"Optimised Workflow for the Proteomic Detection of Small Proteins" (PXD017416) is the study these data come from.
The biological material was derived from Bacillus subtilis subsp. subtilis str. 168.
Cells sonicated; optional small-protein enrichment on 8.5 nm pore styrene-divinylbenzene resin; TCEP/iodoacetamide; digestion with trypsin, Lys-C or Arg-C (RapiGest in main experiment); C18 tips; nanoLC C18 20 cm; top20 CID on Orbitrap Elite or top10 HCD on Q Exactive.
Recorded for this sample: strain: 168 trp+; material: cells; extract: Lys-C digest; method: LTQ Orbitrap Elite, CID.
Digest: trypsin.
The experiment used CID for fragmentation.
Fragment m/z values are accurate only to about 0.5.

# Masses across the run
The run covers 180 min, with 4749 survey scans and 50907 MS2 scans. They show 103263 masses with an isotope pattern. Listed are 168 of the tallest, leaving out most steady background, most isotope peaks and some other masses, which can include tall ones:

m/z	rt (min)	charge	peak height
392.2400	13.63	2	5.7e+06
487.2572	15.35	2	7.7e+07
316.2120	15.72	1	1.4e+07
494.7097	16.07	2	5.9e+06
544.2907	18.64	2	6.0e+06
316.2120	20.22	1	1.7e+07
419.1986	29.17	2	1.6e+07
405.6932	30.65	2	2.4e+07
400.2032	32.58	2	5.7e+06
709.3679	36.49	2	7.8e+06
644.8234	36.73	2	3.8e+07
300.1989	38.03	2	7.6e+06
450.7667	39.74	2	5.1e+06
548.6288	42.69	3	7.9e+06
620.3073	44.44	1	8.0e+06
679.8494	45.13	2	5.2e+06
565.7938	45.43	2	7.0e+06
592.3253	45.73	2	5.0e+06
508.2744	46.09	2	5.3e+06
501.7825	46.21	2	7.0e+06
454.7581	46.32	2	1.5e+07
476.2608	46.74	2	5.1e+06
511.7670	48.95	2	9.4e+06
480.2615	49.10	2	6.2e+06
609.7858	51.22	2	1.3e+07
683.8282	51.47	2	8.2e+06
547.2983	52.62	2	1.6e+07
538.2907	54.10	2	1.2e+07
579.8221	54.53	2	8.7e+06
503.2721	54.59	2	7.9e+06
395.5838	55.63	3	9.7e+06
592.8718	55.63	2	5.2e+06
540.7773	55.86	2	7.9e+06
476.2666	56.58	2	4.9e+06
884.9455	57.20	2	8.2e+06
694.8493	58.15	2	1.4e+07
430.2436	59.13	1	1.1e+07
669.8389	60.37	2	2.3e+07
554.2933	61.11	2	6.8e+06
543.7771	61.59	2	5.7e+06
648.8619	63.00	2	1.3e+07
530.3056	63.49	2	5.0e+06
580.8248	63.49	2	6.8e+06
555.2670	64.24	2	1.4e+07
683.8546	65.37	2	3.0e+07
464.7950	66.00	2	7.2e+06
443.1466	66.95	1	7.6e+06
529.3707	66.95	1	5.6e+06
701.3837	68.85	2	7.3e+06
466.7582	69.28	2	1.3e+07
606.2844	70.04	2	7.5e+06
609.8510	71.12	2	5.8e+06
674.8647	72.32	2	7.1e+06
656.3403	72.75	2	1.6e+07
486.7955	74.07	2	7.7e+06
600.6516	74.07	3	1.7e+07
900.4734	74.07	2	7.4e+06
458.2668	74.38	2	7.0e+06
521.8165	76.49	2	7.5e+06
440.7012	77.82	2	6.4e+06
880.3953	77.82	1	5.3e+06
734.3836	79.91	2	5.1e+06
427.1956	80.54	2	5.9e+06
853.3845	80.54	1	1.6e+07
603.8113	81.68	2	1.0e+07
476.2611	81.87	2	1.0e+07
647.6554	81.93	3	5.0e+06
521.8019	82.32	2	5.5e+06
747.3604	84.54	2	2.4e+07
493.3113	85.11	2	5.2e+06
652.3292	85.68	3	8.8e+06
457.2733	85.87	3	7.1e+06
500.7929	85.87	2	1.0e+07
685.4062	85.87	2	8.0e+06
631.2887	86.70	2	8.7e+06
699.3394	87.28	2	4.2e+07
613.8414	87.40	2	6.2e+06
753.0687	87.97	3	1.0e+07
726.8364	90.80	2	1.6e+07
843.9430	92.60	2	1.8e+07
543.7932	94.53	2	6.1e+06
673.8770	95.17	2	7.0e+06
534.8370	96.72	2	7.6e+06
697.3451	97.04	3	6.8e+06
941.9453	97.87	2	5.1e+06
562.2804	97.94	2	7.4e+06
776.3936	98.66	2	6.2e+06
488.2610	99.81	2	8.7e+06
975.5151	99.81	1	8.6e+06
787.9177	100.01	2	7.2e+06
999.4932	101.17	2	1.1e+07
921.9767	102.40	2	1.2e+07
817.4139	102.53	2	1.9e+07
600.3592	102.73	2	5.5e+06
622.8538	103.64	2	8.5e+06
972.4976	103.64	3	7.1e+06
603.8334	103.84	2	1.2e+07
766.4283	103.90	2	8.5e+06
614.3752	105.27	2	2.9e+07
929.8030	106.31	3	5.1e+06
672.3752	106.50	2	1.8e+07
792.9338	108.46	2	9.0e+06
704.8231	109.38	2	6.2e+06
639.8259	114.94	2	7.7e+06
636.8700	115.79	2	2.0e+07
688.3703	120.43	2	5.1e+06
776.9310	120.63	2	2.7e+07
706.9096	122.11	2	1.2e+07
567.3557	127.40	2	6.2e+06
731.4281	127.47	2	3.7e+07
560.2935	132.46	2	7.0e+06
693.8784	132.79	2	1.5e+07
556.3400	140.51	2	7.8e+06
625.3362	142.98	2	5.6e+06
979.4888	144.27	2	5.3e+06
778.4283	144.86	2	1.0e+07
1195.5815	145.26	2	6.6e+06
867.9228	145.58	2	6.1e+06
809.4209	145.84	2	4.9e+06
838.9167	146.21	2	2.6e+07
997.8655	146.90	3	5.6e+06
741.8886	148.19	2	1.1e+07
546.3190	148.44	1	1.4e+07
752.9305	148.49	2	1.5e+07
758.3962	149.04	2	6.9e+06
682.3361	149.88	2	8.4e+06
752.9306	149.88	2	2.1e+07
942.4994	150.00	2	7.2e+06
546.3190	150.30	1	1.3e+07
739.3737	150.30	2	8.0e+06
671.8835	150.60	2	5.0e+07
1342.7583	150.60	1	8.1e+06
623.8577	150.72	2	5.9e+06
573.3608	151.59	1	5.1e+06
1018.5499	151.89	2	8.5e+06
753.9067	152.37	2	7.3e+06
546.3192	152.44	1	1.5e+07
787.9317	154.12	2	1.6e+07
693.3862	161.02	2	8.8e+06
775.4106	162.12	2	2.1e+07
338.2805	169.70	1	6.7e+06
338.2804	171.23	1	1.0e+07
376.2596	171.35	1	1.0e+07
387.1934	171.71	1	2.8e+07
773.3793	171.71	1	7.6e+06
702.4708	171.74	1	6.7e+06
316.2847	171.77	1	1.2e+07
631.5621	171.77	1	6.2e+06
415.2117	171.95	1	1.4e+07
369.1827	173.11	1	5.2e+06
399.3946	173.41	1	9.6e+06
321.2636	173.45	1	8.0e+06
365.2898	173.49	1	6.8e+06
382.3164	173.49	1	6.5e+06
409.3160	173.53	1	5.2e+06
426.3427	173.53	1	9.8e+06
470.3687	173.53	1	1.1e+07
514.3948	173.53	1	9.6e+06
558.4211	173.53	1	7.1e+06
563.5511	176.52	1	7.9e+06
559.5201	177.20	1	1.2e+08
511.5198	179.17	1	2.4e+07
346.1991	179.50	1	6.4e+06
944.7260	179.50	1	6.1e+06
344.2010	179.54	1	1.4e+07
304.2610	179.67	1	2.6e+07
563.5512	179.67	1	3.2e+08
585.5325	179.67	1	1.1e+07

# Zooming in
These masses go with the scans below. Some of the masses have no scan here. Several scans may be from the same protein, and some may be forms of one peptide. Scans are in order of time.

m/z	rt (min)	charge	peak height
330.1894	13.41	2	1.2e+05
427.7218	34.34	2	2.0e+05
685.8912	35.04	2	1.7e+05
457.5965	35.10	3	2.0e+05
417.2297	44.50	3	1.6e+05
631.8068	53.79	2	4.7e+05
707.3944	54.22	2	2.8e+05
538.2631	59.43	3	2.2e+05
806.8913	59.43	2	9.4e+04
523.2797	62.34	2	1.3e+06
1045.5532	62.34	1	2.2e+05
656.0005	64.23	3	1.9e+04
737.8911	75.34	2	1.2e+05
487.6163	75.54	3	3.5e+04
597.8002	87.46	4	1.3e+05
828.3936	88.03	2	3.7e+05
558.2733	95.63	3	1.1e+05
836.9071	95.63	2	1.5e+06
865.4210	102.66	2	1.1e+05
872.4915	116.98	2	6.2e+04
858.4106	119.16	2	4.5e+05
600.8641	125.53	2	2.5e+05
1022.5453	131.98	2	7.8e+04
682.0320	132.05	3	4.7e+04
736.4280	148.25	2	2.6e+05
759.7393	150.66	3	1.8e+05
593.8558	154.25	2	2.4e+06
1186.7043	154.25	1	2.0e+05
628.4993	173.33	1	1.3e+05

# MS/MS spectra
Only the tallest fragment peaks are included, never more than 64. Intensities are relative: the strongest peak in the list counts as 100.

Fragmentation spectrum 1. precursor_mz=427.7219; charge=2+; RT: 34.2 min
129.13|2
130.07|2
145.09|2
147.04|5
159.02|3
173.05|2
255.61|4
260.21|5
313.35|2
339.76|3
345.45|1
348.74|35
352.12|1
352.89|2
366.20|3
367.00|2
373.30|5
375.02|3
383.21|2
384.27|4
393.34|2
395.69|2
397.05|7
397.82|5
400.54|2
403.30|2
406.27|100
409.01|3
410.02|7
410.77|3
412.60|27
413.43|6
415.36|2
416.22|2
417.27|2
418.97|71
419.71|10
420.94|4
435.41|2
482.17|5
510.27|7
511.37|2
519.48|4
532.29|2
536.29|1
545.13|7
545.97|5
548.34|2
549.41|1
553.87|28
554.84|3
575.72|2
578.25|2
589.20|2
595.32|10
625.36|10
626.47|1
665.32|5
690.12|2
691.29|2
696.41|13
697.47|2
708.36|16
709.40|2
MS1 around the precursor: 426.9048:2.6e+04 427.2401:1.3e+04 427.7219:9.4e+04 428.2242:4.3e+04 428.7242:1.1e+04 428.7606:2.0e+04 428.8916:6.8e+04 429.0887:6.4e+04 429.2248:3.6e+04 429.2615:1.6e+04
Best hit: (carb)-DADHIIK
Match probability: 0.85
Close rivals: something unlisted 0.15
Source protein: Serine--tRNA ligase (serS, P37464)
Assigned peaks:
129.13: y1-H2O
147.04: y1
159.02: b1
260.21: y2
348.74: y6^2+
373.30: y3
418.97: precursor-H2O^2+
482.17: b4
510.27: y4
511.37: y4 M+1
595.32: b5
625.36: y5
626.47: y5 M+1
696.41: y6
697.47: y6 M+1
708.36: b6
709.40: b6 M+1

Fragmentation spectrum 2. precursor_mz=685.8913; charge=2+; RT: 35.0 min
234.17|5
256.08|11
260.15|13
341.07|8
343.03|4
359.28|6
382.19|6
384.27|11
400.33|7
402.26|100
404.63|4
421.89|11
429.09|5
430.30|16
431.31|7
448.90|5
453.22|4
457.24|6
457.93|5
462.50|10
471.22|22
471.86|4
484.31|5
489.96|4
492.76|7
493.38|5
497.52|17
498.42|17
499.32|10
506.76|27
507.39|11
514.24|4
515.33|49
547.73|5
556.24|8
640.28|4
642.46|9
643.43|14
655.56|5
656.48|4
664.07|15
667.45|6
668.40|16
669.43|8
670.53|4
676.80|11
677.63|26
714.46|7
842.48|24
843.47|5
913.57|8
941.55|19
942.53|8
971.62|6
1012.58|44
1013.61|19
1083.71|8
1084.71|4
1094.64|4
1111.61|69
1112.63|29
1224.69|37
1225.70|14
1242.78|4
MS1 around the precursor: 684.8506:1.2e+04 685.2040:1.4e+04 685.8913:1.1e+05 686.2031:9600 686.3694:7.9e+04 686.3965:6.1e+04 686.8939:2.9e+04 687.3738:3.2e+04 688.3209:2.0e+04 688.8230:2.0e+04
Best hit: RNEVSQQVAVLK
Match probability: 0.99
Source protein: Serine--tRNA ligase (serS, P37464)
Assigned peaks:
260.15: y2
359.28: y3
382.19: b3-H2O
400.33: b3
421.89: b7^2+
430.30: y4
471.22: a4 or b8^2+
499.32: b4
506.76: b9^2+
676.80: precursor-H2O^2+
714.46: b6
842.48: b7
843.47: b7 M+1
913.57: a8
941.55: b8
942.53: b8 M+1
971.62: y9
1012.58: b9
1013.61: b9 M+1
1094.64: b10-NH3
1111.61: b10
1112.63: b10 M+1
1224.69: b11
1225.70: b11 M+1

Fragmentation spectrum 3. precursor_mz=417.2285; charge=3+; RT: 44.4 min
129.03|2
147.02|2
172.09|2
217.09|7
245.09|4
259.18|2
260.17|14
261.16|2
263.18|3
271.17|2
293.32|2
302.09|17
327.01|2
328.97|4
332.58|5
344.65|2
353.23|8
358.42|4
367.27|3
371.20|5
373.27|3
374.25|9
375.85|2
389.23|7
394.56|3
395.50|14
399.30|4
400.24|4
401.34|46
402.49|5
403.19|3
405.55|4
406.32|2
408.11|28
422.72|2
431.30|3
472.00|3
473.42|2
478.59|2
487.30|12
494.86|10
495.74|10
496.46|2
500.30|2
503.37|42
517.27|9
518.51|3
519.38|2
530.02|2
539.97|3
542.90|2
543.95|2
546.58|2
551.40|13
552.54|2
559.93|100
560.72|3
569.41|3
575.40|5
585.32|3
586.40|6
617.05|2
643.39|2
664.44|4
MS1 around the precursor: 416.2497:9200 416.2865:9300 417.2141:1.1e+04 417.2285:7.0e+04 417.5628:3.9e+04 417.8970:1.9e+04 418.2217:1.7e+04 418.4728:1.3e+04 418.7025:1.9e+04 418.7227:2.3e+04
Best hit: MLRANFQEIK
Match probability: 0.99
Source protein: Serine--tRNA ligase (serS, P37464)
Assigned peaks:
147.02: y1
217.09: a2
245.09: b2
260.17: y2
371.20: y3-H2O
373.27: a3
389.23: y3
401.34: b3
402.49: b3 M+1
431.30: b7^2+
495.74: b8^2+
500.30: y4-NH3
503.37: y8^2+
517.27: y4
559.93: y9^2+
586.40: b5
664.44: y5

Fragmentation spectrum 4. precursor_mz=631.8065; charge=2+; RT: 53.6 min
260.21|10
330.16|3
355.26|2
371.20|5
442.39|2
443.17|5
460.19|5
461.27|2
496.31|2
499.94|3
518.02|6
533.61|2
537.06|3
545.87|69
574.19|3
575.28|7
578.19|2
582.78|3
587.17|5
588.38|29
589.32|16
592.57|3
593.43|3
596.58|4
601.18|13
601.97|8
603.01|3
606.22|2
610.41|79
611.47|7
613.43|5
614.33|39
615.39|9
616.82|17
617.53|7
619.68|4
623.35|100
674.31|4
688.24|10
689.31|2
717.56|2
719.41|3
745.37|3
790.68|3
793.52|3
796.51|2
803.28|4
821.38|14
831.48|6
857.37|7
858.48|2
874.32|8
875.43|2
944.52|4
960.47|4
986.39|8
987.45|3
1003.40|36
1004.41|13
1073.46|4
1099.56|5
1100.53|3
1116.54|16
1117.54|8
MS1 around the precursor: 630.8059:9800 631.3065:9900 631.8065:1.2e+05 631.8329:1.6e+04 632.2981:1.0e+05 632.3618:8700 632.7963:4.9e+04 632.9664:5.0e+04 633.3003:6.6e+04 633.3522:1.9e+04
Best hit: (carb)-EMREVGEEIK
Match probability: 0.90
Source protein: Serine--tRNA ligase (serS, P37464)
Assigned peaks:
260.21: y2
371.20: y3-H2O
443.17: b3-NH3
460.19: b3
461.27: b3 M+1
545.87: y9^2+
575.28: y5
674.31: y6
688.24: b5
689.31: b5 M+1
745.37: b6
857.37: b7-NH3
858.48: b7-NH3 M+1
874.32: b7
875.43: b7 M+1
986.39: b8-NH3
987.45: b8-NH3 M+1
1003.40: b8
1004.41: b8 M+1
1073.46: y9-NH3
1116.54: b9
1117.54: b9 M+1

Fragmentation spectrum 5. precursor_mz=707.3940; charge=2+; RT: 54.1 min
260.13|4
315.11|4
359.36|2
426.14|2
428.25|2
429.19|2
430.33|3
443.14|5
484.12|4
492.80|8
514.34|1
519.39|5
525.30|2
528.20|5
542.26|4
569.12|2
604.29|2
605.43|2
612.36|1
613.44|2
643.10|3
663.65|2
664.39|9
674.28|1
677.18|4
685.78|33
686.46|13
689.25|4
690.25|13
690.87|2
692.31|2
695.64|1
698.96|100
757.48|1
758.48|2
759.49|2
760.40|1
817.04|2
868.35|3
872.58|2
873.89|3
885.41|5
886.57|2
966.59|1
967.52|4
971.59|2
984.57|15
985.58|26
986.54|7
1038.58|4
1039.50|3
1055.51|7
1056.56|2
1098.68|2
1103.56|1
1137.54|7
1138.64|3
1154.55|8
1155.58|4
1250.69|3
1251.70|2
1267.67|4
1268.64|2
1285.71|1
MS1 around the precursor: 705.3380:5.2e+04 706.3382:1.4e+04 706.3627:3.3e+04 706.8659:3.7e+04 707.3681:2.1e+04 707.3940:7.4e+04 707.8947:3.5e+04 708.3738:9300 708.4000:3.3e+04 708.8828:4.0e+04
Against scan 2, the neutral mass is about 43.01 Da heavier. The peaks in common include that scan's y2, y3, y4 and y9. Moved by the same mass: that scan's b3 to 443.14, b4 to 542.26, b7 to 885.41, b8 to 984.57, b9 to 1055.51.
Best hit: (carb)-RNEVSQQVAVLK
Match probability: 0.85
Close rivals: something unlisted 0.15
Source protein: Serine--tRNA ligase (serS, P37464)
Assigned peaks:
260.13: y2
359.36: y3
426.14: b3-NH3
430.33: y4
443.14: b3
542.26: b4
868.35: b7-NH3
885.41: b7
886.57: b7 M+1
967.52: b8-NH3
971.59: y9
984.57: b8
1038.58: b9-NH3
1039.50: b9-NH3 M+1
1055.51: b9
1056.56: b9 M+1
1137.54: b10-NH3
1138.64: b10-NH3 M+1
1154.55: b10
1155.58: b10 M+1
1250.69: b11-NH3
1251.70: b11-NH3 M+1
1267.67: b11
1268.64: b11 M+1

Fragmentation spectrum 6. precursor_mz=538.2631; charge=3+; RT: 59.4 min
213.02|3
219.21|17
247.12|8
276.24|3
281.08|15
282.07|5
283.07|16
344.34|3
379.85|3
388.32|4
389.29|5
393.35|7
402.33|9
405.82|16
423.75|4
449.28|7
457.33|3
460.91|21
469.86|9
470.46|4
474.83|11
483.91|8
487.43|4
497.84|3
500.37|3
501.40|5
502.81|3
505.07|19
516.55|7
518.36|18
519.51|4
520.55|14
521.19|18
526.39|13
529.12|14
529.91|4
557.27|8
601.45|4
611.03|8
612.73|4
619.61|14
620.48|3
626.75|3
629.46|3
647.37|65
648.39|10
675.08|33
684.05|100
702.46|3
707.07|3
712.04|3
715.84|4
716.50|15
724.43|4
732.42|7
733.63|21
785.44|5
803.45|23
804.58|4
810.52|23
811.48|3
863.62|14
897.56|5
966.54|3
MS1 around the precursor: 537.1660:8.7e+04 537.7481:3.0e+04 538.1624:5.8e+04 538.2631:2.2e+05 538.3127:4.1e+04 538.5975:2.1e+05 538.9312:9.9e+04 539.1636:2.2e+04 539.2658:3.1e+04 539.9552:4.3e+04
Best hit: FVKPEDSYEELEK
Match probability: 0.99
Source protein: Serine--tRNA ligase (serS, P37464)
Assigned peaks:
219.21: a2
247.12: b2
276.24: y2
389.29: y3
402.33: b7^2+
405.82: y6^2+
449.28: y7^2+
474.83: b8-H2O^2+
483.91: b8^2+
500.37: y4-H2O
518.36: y4
519.51: y4 M+1
601.45: b5
629.46: y5-H2O
647.37: y5
648.39: y5 M+1
675.08: y11-H2O^2+
684.05: y11^2+
716.50: b6
733.63: y12^2+
785.44: b7-H2O
803.45: b7
804.58: b7 M+1
810.52: y6
811.48: y6 M+1
897.56: y7
966.54: b8

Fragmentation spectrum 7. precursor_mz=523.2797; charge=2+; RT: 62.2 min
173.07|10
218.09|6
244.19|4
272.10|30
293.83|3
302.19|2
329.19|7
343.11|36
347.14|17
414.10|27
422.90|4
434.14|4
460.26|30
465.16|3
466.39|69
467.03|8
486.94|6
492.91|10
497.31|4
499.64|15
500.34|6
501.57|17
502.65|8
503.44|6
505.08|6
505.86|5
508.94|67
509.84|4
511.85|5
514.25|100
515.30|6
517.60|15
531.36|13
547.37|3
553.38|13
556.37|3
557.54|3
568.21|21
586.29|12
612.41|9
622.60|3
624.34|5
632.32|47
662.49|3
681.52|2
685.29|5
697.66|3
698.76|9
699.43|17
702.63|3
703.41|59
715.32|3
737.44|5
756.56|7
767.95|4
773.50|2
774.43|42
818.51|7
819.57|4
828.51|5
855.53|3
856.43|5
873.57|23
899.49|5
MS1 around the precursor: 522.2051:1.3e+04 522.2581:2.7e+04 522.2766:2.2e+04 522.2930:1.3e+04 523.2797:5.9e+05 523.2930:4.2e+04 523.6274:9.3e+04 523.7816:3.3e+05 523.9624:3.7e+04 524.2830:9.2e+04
Best hit: (carb)-EVAATAIEAK
Match probability: 0.90
Source protein: Uncharacterized protein YjlC (yjlC, O34633)
Assigned peaks:
173.07: b1
218.09: y2
244.19: a2
272.10: b2
329.19: y3-H2O
343.11: b3
347.14: y3
414.10: b4
460.26: y4
497.31: b5-H2O
514.25: precursor-H2O^2+
531.36: y5
568.21: b6-H2O
586.29: b6
632.32: y6
685.29: y7-H2O
699.43: b7
703.41: y7
774.43: y8
828.51: b8
855.53: y9-H2O
856.43: y9-NH3
873.57: y9
899.49: b9

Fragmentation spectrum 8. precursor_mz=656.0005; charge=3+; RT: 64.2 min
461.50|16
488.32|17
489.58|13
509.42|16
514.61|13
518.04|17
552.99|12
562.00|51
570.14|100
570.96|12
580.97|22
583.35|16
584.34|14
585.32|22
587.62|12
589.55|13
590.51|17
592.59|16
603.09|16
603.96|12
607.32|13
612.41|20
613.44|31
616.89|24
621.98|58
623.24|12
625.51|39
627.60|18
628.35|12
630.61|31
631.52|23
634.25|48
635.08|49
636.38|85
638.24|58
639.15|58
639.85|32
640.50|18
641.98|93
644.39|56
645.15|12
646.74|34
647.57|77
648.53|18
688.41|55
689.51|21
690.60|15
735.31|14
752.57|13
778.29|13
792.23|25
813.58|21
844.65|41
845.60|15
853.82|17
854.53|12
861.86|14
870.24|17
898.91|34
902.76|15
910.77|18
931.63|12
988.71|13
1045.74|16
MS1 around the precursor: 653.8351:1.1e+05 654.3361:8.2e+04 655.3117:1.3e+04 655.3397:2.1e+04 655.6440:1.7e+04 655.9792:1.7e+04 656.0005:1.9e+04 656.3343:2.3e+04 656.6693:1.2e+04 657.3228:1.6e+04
Best hit: SSRFGEAGEGGSGVTVVELK
Match probability: 0.99
Source protein: Putative endonuclease MutS2 (mutSB, P94545)
Assigned peaks:
488.32: y4
562.00: b12^2+
590.51: b13^2+
639.85: b14^2+
688.41: y6
689.51: y6 M+1
735.31: b7
792.23: b8
844.65: y8
845.60: y8 M+1
853.82: b18^2+
910.77: b19^2+
931.63: y9
988.71: y10
1045.74: y11

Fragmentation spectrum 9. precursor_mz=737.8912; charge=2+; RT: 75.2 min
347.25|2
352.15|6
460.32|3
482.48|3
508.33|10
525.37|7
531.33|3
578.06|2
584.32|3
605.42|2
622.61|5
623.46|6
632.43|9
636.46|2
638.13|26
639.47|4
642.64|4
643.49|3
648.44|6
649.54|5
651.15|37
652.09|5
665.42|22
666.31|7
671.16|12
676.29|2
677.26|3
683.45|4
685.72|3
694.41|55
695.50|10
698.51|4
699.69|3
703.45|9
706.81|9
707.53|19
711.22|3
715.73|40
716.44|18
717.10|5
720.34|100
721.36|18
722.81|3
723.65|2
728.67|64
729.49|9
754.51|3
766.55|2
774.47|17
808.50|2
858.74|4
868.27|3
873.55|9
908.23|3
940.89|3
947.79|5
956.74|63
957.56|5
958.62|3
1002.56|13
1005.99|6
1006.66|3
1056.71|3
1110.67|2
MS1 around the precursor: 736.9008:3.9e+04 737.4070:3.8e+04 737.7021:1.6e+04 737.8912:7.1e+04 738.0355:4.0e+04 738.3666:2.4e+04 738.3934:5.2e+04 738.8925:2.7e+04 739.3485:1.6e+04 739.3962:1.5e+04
Compared with scan 7, this peptide measures about 429.22 Da heavier. The peaks in common include scan 7's y3, y4, y5, y6, y7, y8 and y9.
Best hit: (carb)-ETAKEVAATAIEAK
Match probability: 0.85
Close rivals: something unlisted 0.15
Source protein: Uncharacterized protein YjlC (yjlC, O34633)
Assigned peaks:
347.25: y3
460.32: y4
508.33: b10^2+
531.33: y5
584.32: b5-H2O
632.43: y6
683.45: b6-H2O
703.45: y7
728.67: precursor-H2O^2+
774.47: y8
873.55: y9
1002.56: y10
1110.67: b11-H2O

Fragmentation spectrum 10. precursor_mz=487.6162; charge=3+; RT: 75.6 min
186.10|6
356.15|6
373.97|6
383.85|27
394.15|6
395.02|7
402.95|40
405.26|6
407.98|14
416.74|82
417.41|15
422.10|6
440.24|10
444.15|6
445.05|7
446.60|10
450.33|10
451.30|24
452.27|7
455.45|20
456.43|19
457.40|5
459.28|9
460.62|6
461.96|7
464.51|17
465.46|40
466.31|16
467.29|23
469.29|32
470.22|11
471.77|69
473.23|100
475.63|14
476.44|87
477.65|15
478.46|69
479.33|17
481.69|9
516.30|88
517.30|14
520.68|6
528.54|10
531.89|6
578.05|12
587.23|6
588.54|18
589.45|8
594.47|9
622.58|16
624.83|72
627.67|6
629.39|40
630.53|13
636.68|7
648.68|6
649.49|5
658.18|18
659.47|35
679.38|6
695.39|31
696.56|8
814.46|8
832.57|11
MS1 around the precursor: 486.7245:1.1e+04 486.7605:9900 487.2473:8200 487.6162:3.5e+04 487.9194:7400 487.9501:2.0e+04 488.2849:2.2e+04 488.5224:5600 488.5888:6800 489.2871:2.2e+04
Best hit: (carb)-RLGLPDHIIGQAK
Match probability: 0.65
Close rivals: something unlisted 0.35
Source protein: Putative endonuclease MutS2 (mutSB, P94545), if the peptide is right
Assigned peaks:
383.85: y7^2+ or y11^3+
402.95: y4
416.74: b7^2+
473.23: b8^2+
516.30: y5
517.30: y5 M+1
622.58: b11^2+ or y12-H2O^2+
629.39: y6
630.53: y6 M+1
658.18: b12^2+
695.39: b6
696.56: b6 M+1
814.46: b7-H2O
832.57: b7

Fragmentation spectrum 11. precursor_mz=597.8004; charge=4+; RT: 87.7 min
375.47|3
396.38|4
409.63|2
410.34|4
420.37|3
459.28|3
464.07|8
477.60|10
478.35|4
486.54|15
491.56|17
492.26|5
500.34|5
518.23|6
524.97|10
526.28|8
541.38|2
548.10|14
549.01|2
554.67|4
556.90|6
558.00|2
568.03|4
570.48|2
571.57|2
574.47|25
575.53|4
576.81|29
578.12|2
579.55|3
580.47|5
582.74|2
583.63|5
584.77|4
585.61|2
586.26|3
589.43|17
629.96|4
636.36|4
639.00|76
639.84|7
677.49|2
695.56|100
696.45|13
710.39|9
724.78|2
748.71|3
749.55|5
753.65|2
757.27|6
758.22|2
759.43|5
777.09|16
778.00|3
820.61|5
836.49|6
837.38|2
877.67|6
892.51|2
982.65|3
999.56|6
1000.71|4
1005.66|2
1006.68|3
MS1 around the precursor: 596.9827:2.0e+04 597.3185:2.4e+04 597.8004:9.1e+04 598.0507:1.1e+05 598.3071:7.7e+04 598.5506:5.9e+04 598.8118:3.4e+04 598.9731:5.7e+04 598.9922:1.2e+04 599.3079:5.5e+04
Best hit: LFRFANSYLEVMNERENQK
Match probability: 0.99
Source protein: Uncharacterized protein YjlC (yjlC, O34633)
Assigned peaks:
518.23: y4
524.97: y8^2+
548.10: b9-H2O^2+
574.47: y9^2+
639.00: y10^2+
695.56: y11^2+
710.39: y17^3+
749.55: b6
777.09: y12^2+
836.49: b7
837.38: b7 M+1
999.56: b8

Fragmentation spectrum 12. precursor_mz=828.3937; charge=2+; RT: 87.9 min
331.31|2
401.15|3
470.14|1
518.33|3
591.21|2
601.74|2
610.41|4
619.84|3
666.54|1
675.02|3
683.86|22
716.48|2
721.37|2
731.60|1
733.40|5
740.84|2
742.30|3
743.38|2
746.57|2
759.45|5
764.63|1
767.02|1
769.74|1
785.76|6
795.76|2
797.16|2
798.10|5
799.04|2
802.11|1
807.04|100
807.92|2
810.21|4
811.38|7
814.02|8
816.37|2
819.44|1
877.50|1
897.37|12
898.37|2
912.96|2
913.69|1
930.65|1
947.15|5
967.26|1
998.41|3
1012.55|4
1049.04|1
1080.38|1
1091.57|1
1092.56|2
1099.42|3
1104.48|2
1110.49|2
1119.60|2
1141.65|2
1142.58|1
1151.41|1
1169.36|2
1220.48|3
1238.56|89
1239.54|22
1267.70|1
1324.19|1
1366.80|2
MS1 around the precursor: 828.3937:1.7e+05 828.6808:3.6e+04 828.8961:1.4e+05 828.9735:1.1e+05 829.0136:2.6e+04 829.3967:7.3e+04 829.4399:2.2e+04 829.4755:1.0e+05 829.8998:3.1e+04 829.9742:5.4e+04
Compared with scan 6, the neutral mass is about 43.01 Da heavier. Shared peaks include scan 6's y4, y7, y11^2+ and y12^2+. Shifted by that mass: scan 6's b6 to 759.45.
Best hit: (carb)-FVKPEDSYEELEK
Match probability: 0.85
Close rivals: something unlisted 0.15
Source protein: Serine--tRNA ligase (serS, P37464)
Assigned peaks:
401.15: b3-NH3
518.33: y4
619.84: y10^2+
683.86: y11^2+
733.40: y12^2+
742.30: b6-NH3
759.45: b6
897.37: y7
898.37: y7 M+1
1012.55: y8
1220.48: y10-H2O
1238.56: y10
1239.54: y10 M+1
1366.80: y11

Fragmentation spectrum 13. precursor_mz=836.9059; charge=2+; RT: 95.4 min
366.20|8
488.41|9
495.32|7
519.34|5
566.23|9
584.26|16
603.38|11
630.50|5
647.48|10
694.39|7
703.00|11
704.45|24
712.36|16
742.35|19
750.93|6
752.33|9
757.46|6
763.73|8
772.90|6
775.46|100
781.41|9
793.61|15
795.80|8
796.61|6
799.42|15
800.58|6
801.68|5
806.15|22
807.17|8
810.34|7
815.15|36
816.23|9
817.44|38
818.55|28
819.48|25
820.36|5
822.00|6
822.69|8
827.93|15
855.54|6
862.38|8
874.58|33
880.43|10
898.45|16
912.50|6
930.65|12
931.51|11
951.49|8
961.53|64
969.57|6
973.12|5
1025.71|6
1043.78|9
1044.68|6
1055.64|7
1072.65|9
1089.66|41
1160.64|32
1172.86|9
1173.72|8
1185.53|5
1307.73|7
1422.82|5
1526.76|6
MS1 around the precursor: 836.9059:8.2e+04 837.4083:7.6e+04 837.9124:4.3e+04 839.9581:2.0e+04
Best hit: SYDFAQSVATDEVLK
Match probability: 0.99
Source protein: Uncharacterized protein YjlC (yjlC, O34633)
Assigned peaks:
366.20: b3
488.41: y4
495.32: b4-H2O
566.23: b5-H2O
584.26: b5
603.38: y5
694.39: b6-H2O
703.00: y13-H2O^2+
704.45: y6
712.36: b6
757.46: y7-H2O
775.46: y7
781.41: b7-H2O
793.61: y14^2+
799.42: b7
800.58: b7 M+1
827.93: precursor-H2O^2+
874.58: y8
880.43: b8-H2O
898.45: b8
951.49: b9-H2O
961.53: y9
969.57: b9
1072.65: y10-NH3
1089.66: y10
1160.64: y11
1185.53: b11
1307.73: y12
1422.82: y13
1526.76: b14

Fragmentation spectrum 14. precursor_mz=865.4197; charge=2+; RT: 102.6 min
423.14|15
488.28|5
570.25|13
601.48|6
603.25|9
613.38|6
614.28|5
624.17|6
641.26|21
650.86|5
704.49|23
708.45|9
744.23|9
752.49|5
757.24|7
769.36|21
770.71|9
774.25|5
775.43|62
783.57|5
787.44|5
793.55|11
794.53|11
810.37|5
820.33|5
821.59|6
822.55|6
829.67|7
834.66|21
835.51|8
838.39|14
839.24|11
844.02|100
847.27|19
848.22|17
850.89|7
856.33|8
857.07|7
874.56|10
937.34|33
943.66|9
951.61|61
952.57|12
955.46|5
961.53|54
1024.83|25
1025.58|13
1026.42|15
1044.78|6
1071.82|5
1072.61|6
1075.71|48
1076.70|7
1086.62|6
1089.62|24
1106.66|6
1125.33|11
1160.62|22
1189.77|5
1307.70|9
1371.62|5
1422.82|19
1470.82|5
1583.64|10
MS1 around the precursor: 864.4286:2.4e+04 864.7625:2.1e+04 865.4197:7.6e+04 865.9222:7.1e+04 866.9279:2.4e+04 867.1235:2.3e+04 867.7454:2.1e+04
Against scan 13, this peptide measures about 57.03 Da heavier. Shared peaks include scan 13's y7, y8, y9, y10, y11, y12, y13 and y14^2+. Shifted by that mass: that scan's b3 to 423.14, b5 to 641.26, b6 to 769.36, b7 to 856.33, b8 to 955.46.
Best hit: (cam)-SYDFAQSVATDEVLK
Match probability: 0.70
Close rivals: something unlisted 0.30
Source protein: Uncharacterized protein YjlC (yjlC, O34633), if the peptide is right
Assigned peaks:
423.14: b3
488.28: y4
570.25: b4
603.25: y5
613.38: a5
641.26: b5
704.49: y6
769.36: b6
775.43: y7
793.55: y14^2+
838.39: b7-H2O
856.33: b7
874.56: y8
937.34: b8-H2O
955.46: b8
961.53: y9
1026.42: b9
1072.61: y10-NH3
1089.62: y10
1160.62: y11
1307.70: y12
1371.62: b12
1422.82: y13
1470.82: b13
1583.64: b14

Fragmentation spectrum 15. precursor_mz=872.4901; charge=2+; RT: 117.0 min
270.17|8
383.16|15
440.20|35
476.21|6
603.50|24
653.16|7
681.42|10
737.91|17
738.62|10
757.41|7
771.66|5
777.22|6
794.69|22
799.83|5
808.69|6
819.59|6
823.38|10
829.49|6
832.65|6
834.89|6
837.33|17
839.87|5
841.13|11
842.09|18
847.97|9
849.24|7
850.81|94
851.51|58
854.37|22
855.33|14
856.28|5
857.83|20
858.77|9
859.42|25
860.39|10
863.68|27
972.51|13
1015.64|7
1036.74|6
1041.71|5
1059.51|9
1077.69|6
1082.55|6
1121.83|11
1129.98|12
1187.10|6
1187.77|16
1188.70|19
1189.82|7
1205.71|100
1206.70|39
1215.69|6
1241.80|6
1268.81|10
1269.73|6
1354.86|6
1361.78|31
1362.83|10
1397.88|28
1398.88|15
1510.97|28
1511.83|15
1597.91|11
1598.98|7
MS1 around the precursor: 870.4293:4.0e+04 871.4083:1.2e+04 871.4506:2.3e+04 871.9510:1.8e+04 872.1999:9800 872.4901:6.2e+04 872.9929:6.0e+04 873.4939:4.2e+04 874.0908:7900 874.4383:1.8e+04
Best hit: (carb)-LLIGVPGRSNAFEISK
Match probability: 0.90
Source protein: Putative endonuclease MutS2 (mutSB, P94545)
Assigned peaks:
270.17: b2
383.16: b3
440.20: b4
476.21: y4
603.50: y11^2+
653.16: y12^2+
681.42: y13^2+
737.91: y14^2+
794.69: y15^2+
808.69: y7
832.65: b8-NH3
863.68: precursor-H2O^2+
1121.83: b11
1187.77: y11-H2O
1188.70: y11-NH3
1189.82: y11-NH3 M+1
1205.71: y11
1206.70: y11 M+1
1268.81: b12
1269.73: b12 M+1
1361.78: y13
1362.83: y13 M+1
1397.88: b13
1398.88: b13 M+1
1510.97: b14
1511.83: b14 M+1
1597.91: b15
1598.98: b15 M+1

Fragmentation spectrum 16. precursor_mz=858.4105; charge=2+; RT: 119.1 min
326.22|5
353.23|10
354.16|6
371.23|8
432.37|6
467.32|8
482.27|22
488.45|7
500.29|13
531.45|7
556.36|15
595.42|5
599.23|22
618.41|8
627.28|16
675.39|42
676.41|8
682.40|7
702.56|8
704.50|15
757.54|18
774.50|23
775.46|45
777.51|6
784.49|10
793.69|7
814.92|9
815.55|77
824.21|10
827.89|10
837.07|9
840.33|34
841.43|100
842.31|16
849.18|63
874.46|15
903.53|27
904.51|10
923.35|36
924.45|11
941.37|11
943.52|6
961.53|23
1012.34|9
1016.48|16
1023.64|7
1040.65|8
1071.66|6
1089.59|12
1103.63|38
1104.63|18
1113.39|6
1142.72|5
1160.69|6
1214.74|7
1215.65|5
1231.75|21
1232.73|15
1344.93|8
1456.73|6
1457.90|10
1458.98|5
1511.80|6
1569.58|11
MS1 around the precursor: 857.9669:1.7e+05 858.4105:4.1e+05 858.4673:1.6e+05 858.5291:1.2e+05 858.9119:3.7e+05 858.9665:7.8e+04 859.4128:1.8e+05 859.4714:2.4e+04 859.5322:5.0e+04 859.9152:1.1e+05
Compared with scan 13, this peptide measures about 43.01 Da heavier. Shared peaks include that scan's y4, y6, y7, y8, y9, y10, y11 and y14^2+. Moved by the same mass: scan 13's b5 to 627.28, b8 to 941.37, b9 to 1012.34.
Best hit: (carb)-SYDFAQSVATDEVLK
Match probability: 0.85
Close rivals: something unlisted 0.15
Source protein: Uncharacterized protein YjlC (yjlC, O34633)
Assigned peaks:
488.45: y4
556.36: b4
599.23: a5
627.28: b5
704.50: y6
775.46: y7
784.49: y14-H2O^2+
793.69: y14^2+
849.18: precursor-H2O^2+
874.46: y8
923.35: b8-H2O
924.45: b8-H2O M+1
941.37: b8
943.52: y9-H2O
961.53: y9
1012.34: b9
1071.66: y10-H2O
1089.59: y10
1113.39: b10
1142.72: y11-H2O
1160.69: y11
1456.73: b13

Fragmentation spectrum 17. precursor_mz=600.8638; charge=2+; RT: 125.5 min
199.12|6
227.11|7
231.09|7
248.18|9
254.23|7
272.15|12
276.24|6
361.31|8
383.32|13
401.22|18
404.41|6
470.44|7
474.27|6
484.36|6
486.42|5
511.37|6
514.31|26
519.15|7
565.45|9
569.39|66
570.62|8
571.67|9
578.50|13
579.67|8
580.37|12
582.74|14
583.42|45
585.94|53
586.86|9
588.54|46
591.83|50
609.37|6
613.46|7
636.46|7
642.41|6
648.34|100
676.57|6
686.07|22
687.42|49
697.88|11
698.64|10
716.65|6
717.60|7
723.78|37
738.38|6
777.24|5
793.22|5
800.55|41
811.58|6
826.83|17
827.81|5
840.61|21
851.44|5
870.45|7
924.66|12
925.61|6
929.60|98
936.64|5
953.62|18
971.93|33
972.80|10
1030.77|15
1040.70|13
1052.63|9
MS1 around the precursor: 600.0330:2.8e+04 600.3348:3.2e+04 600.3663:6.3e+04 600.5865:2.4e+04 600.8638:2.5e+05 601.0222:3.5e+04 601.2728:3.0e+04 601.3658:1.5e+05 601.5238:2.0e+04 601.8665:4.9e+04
Best hit: (cam)-LTELVNILTK
Match probability: 0.85
Close rivals: something unlisted 0.15
Source protein: Uncharacterized protein YjlC (yjlC, O34633)
Assigned peaks:
231.09: y2-NH3
248.18: y2
254.23: b2-H2O
272.15: b2
361.31: y3
383.32: b3-H2O
401.22: b3
474.27: y4
486.42: a4
514.31: b4
588.54: y5
591.83: precursor-H2O^2+
613.46: b5
687.42: y6
800.55: y7
840.61: b7
929.60: y8
936.64: b8-NH3
953.62: b8
1030.77: y9

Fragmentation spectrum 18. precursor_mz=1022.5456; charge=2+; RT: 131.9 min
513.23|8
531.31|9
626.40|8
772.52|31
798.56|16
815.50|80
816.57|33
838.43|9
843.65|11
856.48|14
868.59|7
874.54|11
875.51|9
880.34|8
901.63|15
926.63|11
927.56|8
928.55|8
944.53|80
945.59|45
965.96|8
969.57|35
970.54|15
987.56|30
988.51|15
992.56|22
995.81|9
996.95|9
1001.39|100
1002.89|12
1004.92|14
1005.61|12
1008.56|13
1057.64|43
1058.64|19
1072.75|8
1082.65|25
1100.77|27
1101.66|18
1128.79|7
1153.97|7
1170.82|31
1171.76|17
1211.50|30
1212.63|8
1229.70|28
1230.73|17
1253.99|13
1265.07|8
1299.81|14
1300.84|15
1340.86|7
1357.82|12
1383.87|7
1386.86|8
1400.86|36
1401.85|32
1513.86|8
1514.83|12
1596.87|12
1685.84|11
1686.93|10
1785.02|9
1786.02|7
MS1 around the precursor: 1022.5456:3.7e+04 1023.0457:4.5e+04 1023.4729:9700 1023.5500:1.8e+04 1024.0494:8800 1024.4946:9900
Best hit: SDTVGAITEILEPVK(carb)ETAK
Match probability: 0.40
Close rivals: something unlisted 0.60
Source protein: Uncharacterized protein YjlC (yjlC, O34633), if the peptide is right
Assigned peaks:
513.23: b6-H2O
531.31: b6
626.40: b7-H2O
798.56: y7-NH3
815.50: y7
816.57: y7 M+1
856.48: b9-H2O
874.54: b9
926.63: y8-H2O
944.53: y8
945.59: y8 M+1
969.57: b10-H2O
970.54: b10-H2O M+1
987.56: b10
988.51: b10 M+1
1057.64: y9
1058.64: y9 M+1
1082.65: b11-H2O
1100.77: b11
1101.66: b11 M+1
1170.82: y10
1171.76: y10 M+1
1229.70: b12
1230.73: b12 M+1
1299.81: y11
1383.87: y12-NH3
1400.86: y12
1401.85: y12 M+1
1513.86: y13
1596.87: b15

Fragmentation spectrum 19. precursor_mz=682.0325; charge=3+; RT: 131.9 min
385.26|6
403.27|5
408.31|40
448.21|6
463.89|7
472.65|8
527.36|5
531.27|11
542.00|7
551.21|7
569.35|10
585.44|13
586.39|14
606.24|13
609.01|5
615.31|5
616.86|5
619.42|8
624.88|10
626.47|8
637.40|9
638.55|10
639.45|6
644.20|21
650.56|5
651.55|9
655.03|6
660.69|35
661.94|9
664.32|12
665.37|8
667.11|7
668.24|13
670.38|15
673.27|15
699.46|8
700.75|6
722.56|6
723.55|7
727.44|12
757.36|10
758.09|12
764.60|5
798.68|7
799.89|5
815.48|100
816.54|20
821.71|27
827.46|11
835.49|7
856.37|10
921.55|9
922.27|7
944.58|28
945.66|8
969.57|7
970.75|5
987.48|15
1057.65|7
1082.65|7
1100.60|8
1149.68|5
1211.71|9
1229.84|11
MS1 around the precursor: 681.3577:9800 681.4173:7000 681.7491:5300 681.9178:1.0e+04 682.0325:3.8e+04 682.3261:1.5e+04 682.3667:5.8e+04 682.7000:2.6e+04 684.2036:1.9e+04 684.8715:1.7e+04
Best hit: SDTVGAITEILEPVK(carb)ETAK
Match probability: 0.90
Source protein: Uncharacterized protein YjlC (yjlC, O34633)
Assigned peaks:
403.27: b4
408.31: y7^2+
448.21: y4
531.27: b6
615.31: b12^2+
619.42: y5
644.20: b7
650.56: y11^2+
664.32: b13^2+
727.44: b8-H2O
757.36: y13^2+
815.48: y7
816.54: y7 M+1
821.71: y15^2+
921.55: y17^2+
944.58: y8
945.66: y8 M+1
987.48: b10
1057.65: y9
1082.65: b11-H2O
1100.60: b11

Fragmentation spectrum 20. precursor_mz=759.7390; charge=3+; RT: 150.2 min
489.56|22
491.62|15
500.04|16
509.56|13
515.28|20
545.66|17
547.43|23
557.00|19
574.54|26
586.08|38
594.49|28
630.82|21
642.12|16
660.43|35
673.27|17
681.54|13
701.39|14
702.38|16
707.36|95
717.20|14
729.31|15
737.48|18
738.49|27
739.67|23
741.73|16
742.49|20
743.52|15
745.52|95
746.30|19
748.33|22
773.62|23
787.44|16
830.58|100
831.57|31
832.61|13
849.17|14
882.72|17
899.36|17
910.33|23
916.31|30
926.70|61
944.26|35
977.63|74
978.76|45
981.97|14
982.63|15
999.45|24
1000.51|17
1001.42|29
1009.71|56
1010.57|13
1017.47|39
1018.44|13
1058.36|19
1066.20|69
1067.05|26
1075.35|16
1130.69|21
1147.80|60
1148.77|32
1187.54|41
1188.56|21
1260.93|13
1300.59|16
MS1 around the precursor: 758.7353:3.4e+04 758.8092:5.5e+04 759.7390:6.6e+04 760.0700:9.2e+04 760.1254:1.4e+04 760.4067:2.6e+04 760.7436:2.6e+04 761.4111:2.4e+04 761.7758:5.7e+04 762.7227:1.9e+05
Best hit: (carb)-DRAEASNETIGLFGLLRMLK
Match probability: 0.80
Close rivals: something unlisted 0.20
Source protein: Uncharacterized protein YjlC (yjlC, O34633), if the peptide is right
Assigned peaks:
489.56: y8^2+
515.28: b4
547.43: y4
574.54: y10^2+
594.49: b11^2+
660.43: y5
673.27: b6
681.54: y12^2+
707.36: y19^3+
773.62: y6
787.44: b7
830.58: y7
831.57: y7 M+1
899.36: b8-NH3
944.26: b17^2+
977.63: y8
978.76: y8 M+1
999.45: b9-H2O
1000.51: b9-H2O M+1
1009.71: b18^2+
1017.47: b9
1018.44: b9 M+1
1066.20: b19^2+
1130.69: y10-NH3 or b10
1147.80: y10
1148.77: y10 M+1
1187.54: b11
1188.56: b11 M+1
1260.93: y11
1300.59: b12

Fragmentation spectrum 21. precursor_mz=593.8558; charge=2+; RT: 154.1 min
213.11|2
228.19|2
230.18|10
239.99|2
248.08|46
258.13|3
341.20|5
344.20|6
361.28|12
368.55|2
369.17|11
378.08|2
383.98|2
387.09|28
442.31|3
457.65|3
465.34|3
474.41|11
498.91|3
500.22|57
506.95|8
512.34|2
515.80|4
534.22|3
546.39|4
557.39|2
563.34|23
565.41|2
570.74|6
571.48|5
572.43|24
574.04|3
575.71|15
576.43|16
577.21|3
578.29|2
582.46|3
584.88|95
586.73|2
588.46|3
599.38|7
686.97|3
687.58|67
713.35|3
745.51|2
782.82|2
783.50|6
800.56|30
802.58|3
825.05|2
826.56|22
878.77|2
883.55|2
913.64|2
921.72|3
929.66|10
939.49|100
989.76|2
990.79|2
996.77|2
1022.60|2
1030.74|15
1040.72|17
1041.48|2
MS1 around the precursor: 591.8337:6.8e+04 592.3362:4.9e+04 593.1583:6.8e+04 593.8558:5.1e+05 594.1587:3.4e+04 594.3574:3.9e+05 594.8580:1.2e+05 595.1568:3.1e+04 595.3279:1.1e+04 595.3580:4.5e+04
Against scan 17, the neutral mass is about 14.02 Da lighter. Shared peaks include that scan's y2, y3, y4, y5, y6, y7, y8 and y9. Moved by the same mass: scan 17's b2 to 258.13, b3 to 387.09, b4 to 500.22, b5 to 599.38, b7 to 826.56.
Best hit: (carb)-LTELVNILTK
Match probability: 0.90
Source protein: Uncharacterized protein YjlC (yjlC, O34633)
Assigned peaks:
230.18: a2 or y2-H2O
248.08: y2
258.13: b2
361.28: y3
369.17: b3-H2O
387.09: b3
465.34: y8^2+
474.41: y4
500.22: b4
584.88: precursor-H2O^2+
588.46: y5
599.38: b5
687.58: y6
713.35: b6
783.50: y7-NH3
800.56: y7
826.56: b7
921.72: b8-H2O
929.66: y8
939.49: b8
1022.60: b9-H2O
1030.74: y9
1040.72: b9

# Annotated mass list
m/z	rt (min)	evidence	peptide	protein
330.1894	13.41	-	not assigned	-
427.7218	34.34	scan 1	(carb)-DADHIIK	serS
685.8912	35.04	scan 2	RNEVSQQVAVLK	serS
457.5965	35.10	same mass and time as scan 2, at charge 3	RNEVSQQVAVLK	serS
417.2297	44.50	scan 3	MLRANFQEIK	serS
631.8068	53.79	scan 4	(carb)-EMREVGEEIK	serS
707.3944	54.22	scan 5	(carb)-RNEVSQQVAVLK	serS
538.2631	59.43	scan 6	FVKPEDSYEELEK	serS
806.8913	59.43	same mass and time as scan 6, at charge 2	FVKPEDSYEELEK	serS
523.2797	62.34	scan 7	(carb)-EVAATAIEAK	yjlC
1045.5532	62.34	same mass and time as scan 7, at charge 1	(carb)-EVAATAIEAK	yjlC
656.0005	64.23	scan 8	SSRFGEAGEGGSGVTVVELK	mutSB
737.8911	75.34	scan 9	(carb)-ETAKEVAATAIEAK	yjlC
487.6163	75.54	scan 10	(carb)-RLGLPDHIIGQAK (uncertain)	mutSB, if the peptide is right
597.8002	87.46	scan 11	LFRFANSYLEVMNERENQK	yjlC
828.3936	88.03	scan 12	(carb)-FVKPEDSYEELEK	serS
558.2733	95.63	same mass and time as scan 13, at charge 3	SYDFAQSVATDEVLK	yjlC
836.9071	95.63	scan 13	SYDFAQSVATDEVLK	yjlC
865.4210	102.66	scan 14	(cam)-SYDFAQSVATDEVLK (uncertain)	yjlC, if the peptide is right
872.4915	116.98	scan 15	(carb)-LLIGVPGRSNAFEISK	mutSB
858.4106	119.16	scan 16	(carb)-SYDFAQSVATDEVLK	yjlC
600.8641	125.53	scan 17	(cam)-LTELVNILTK	yjlC
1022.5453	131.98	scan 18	SDTVGAITEILEPVK(carb)ETAK (only a guess)	yjlC, if the peptide is right
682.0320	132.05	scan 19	SDTVGAITEILEPVK(carb)ETAK	yjlC
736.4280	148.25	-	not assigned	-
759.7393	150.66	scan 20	(carb)-DRAEASNETIGLFGLLRMLK (uncertain)	yjlC, if the peptide is right
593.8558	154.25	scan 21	(carb)-LTELVNILTK	yjlC
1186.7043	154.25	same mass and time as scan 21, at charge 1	(carb)-LTELVNILTK	yjlC
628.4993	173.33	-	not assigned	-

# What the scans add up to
- Scans 1, 2, 3, 4, 5, 6 and 12: 5 peptides of Serine--tRNA ligase (serS, P37464). These scans cover residues 6-15, 52-63, 68-84 and 289-301 of its 425 residues.
- Scans 7, 9, 11, 13, 16, 17, 19 and 21: 6 peptides of Uncharacterized protein YjlC (yjlC, O34633). These scans cover residues 42-95 and 122-140 of its 140 residues. Scans 14, 18 and 20 may belong here too.
- Scans 8 and 15: 2 peptides of Putative endonuclease MutS2 (mutSB, P94545). These scans cover residues 481-496 and 766-785 of its 785 residues. Scan 10 may belong here too.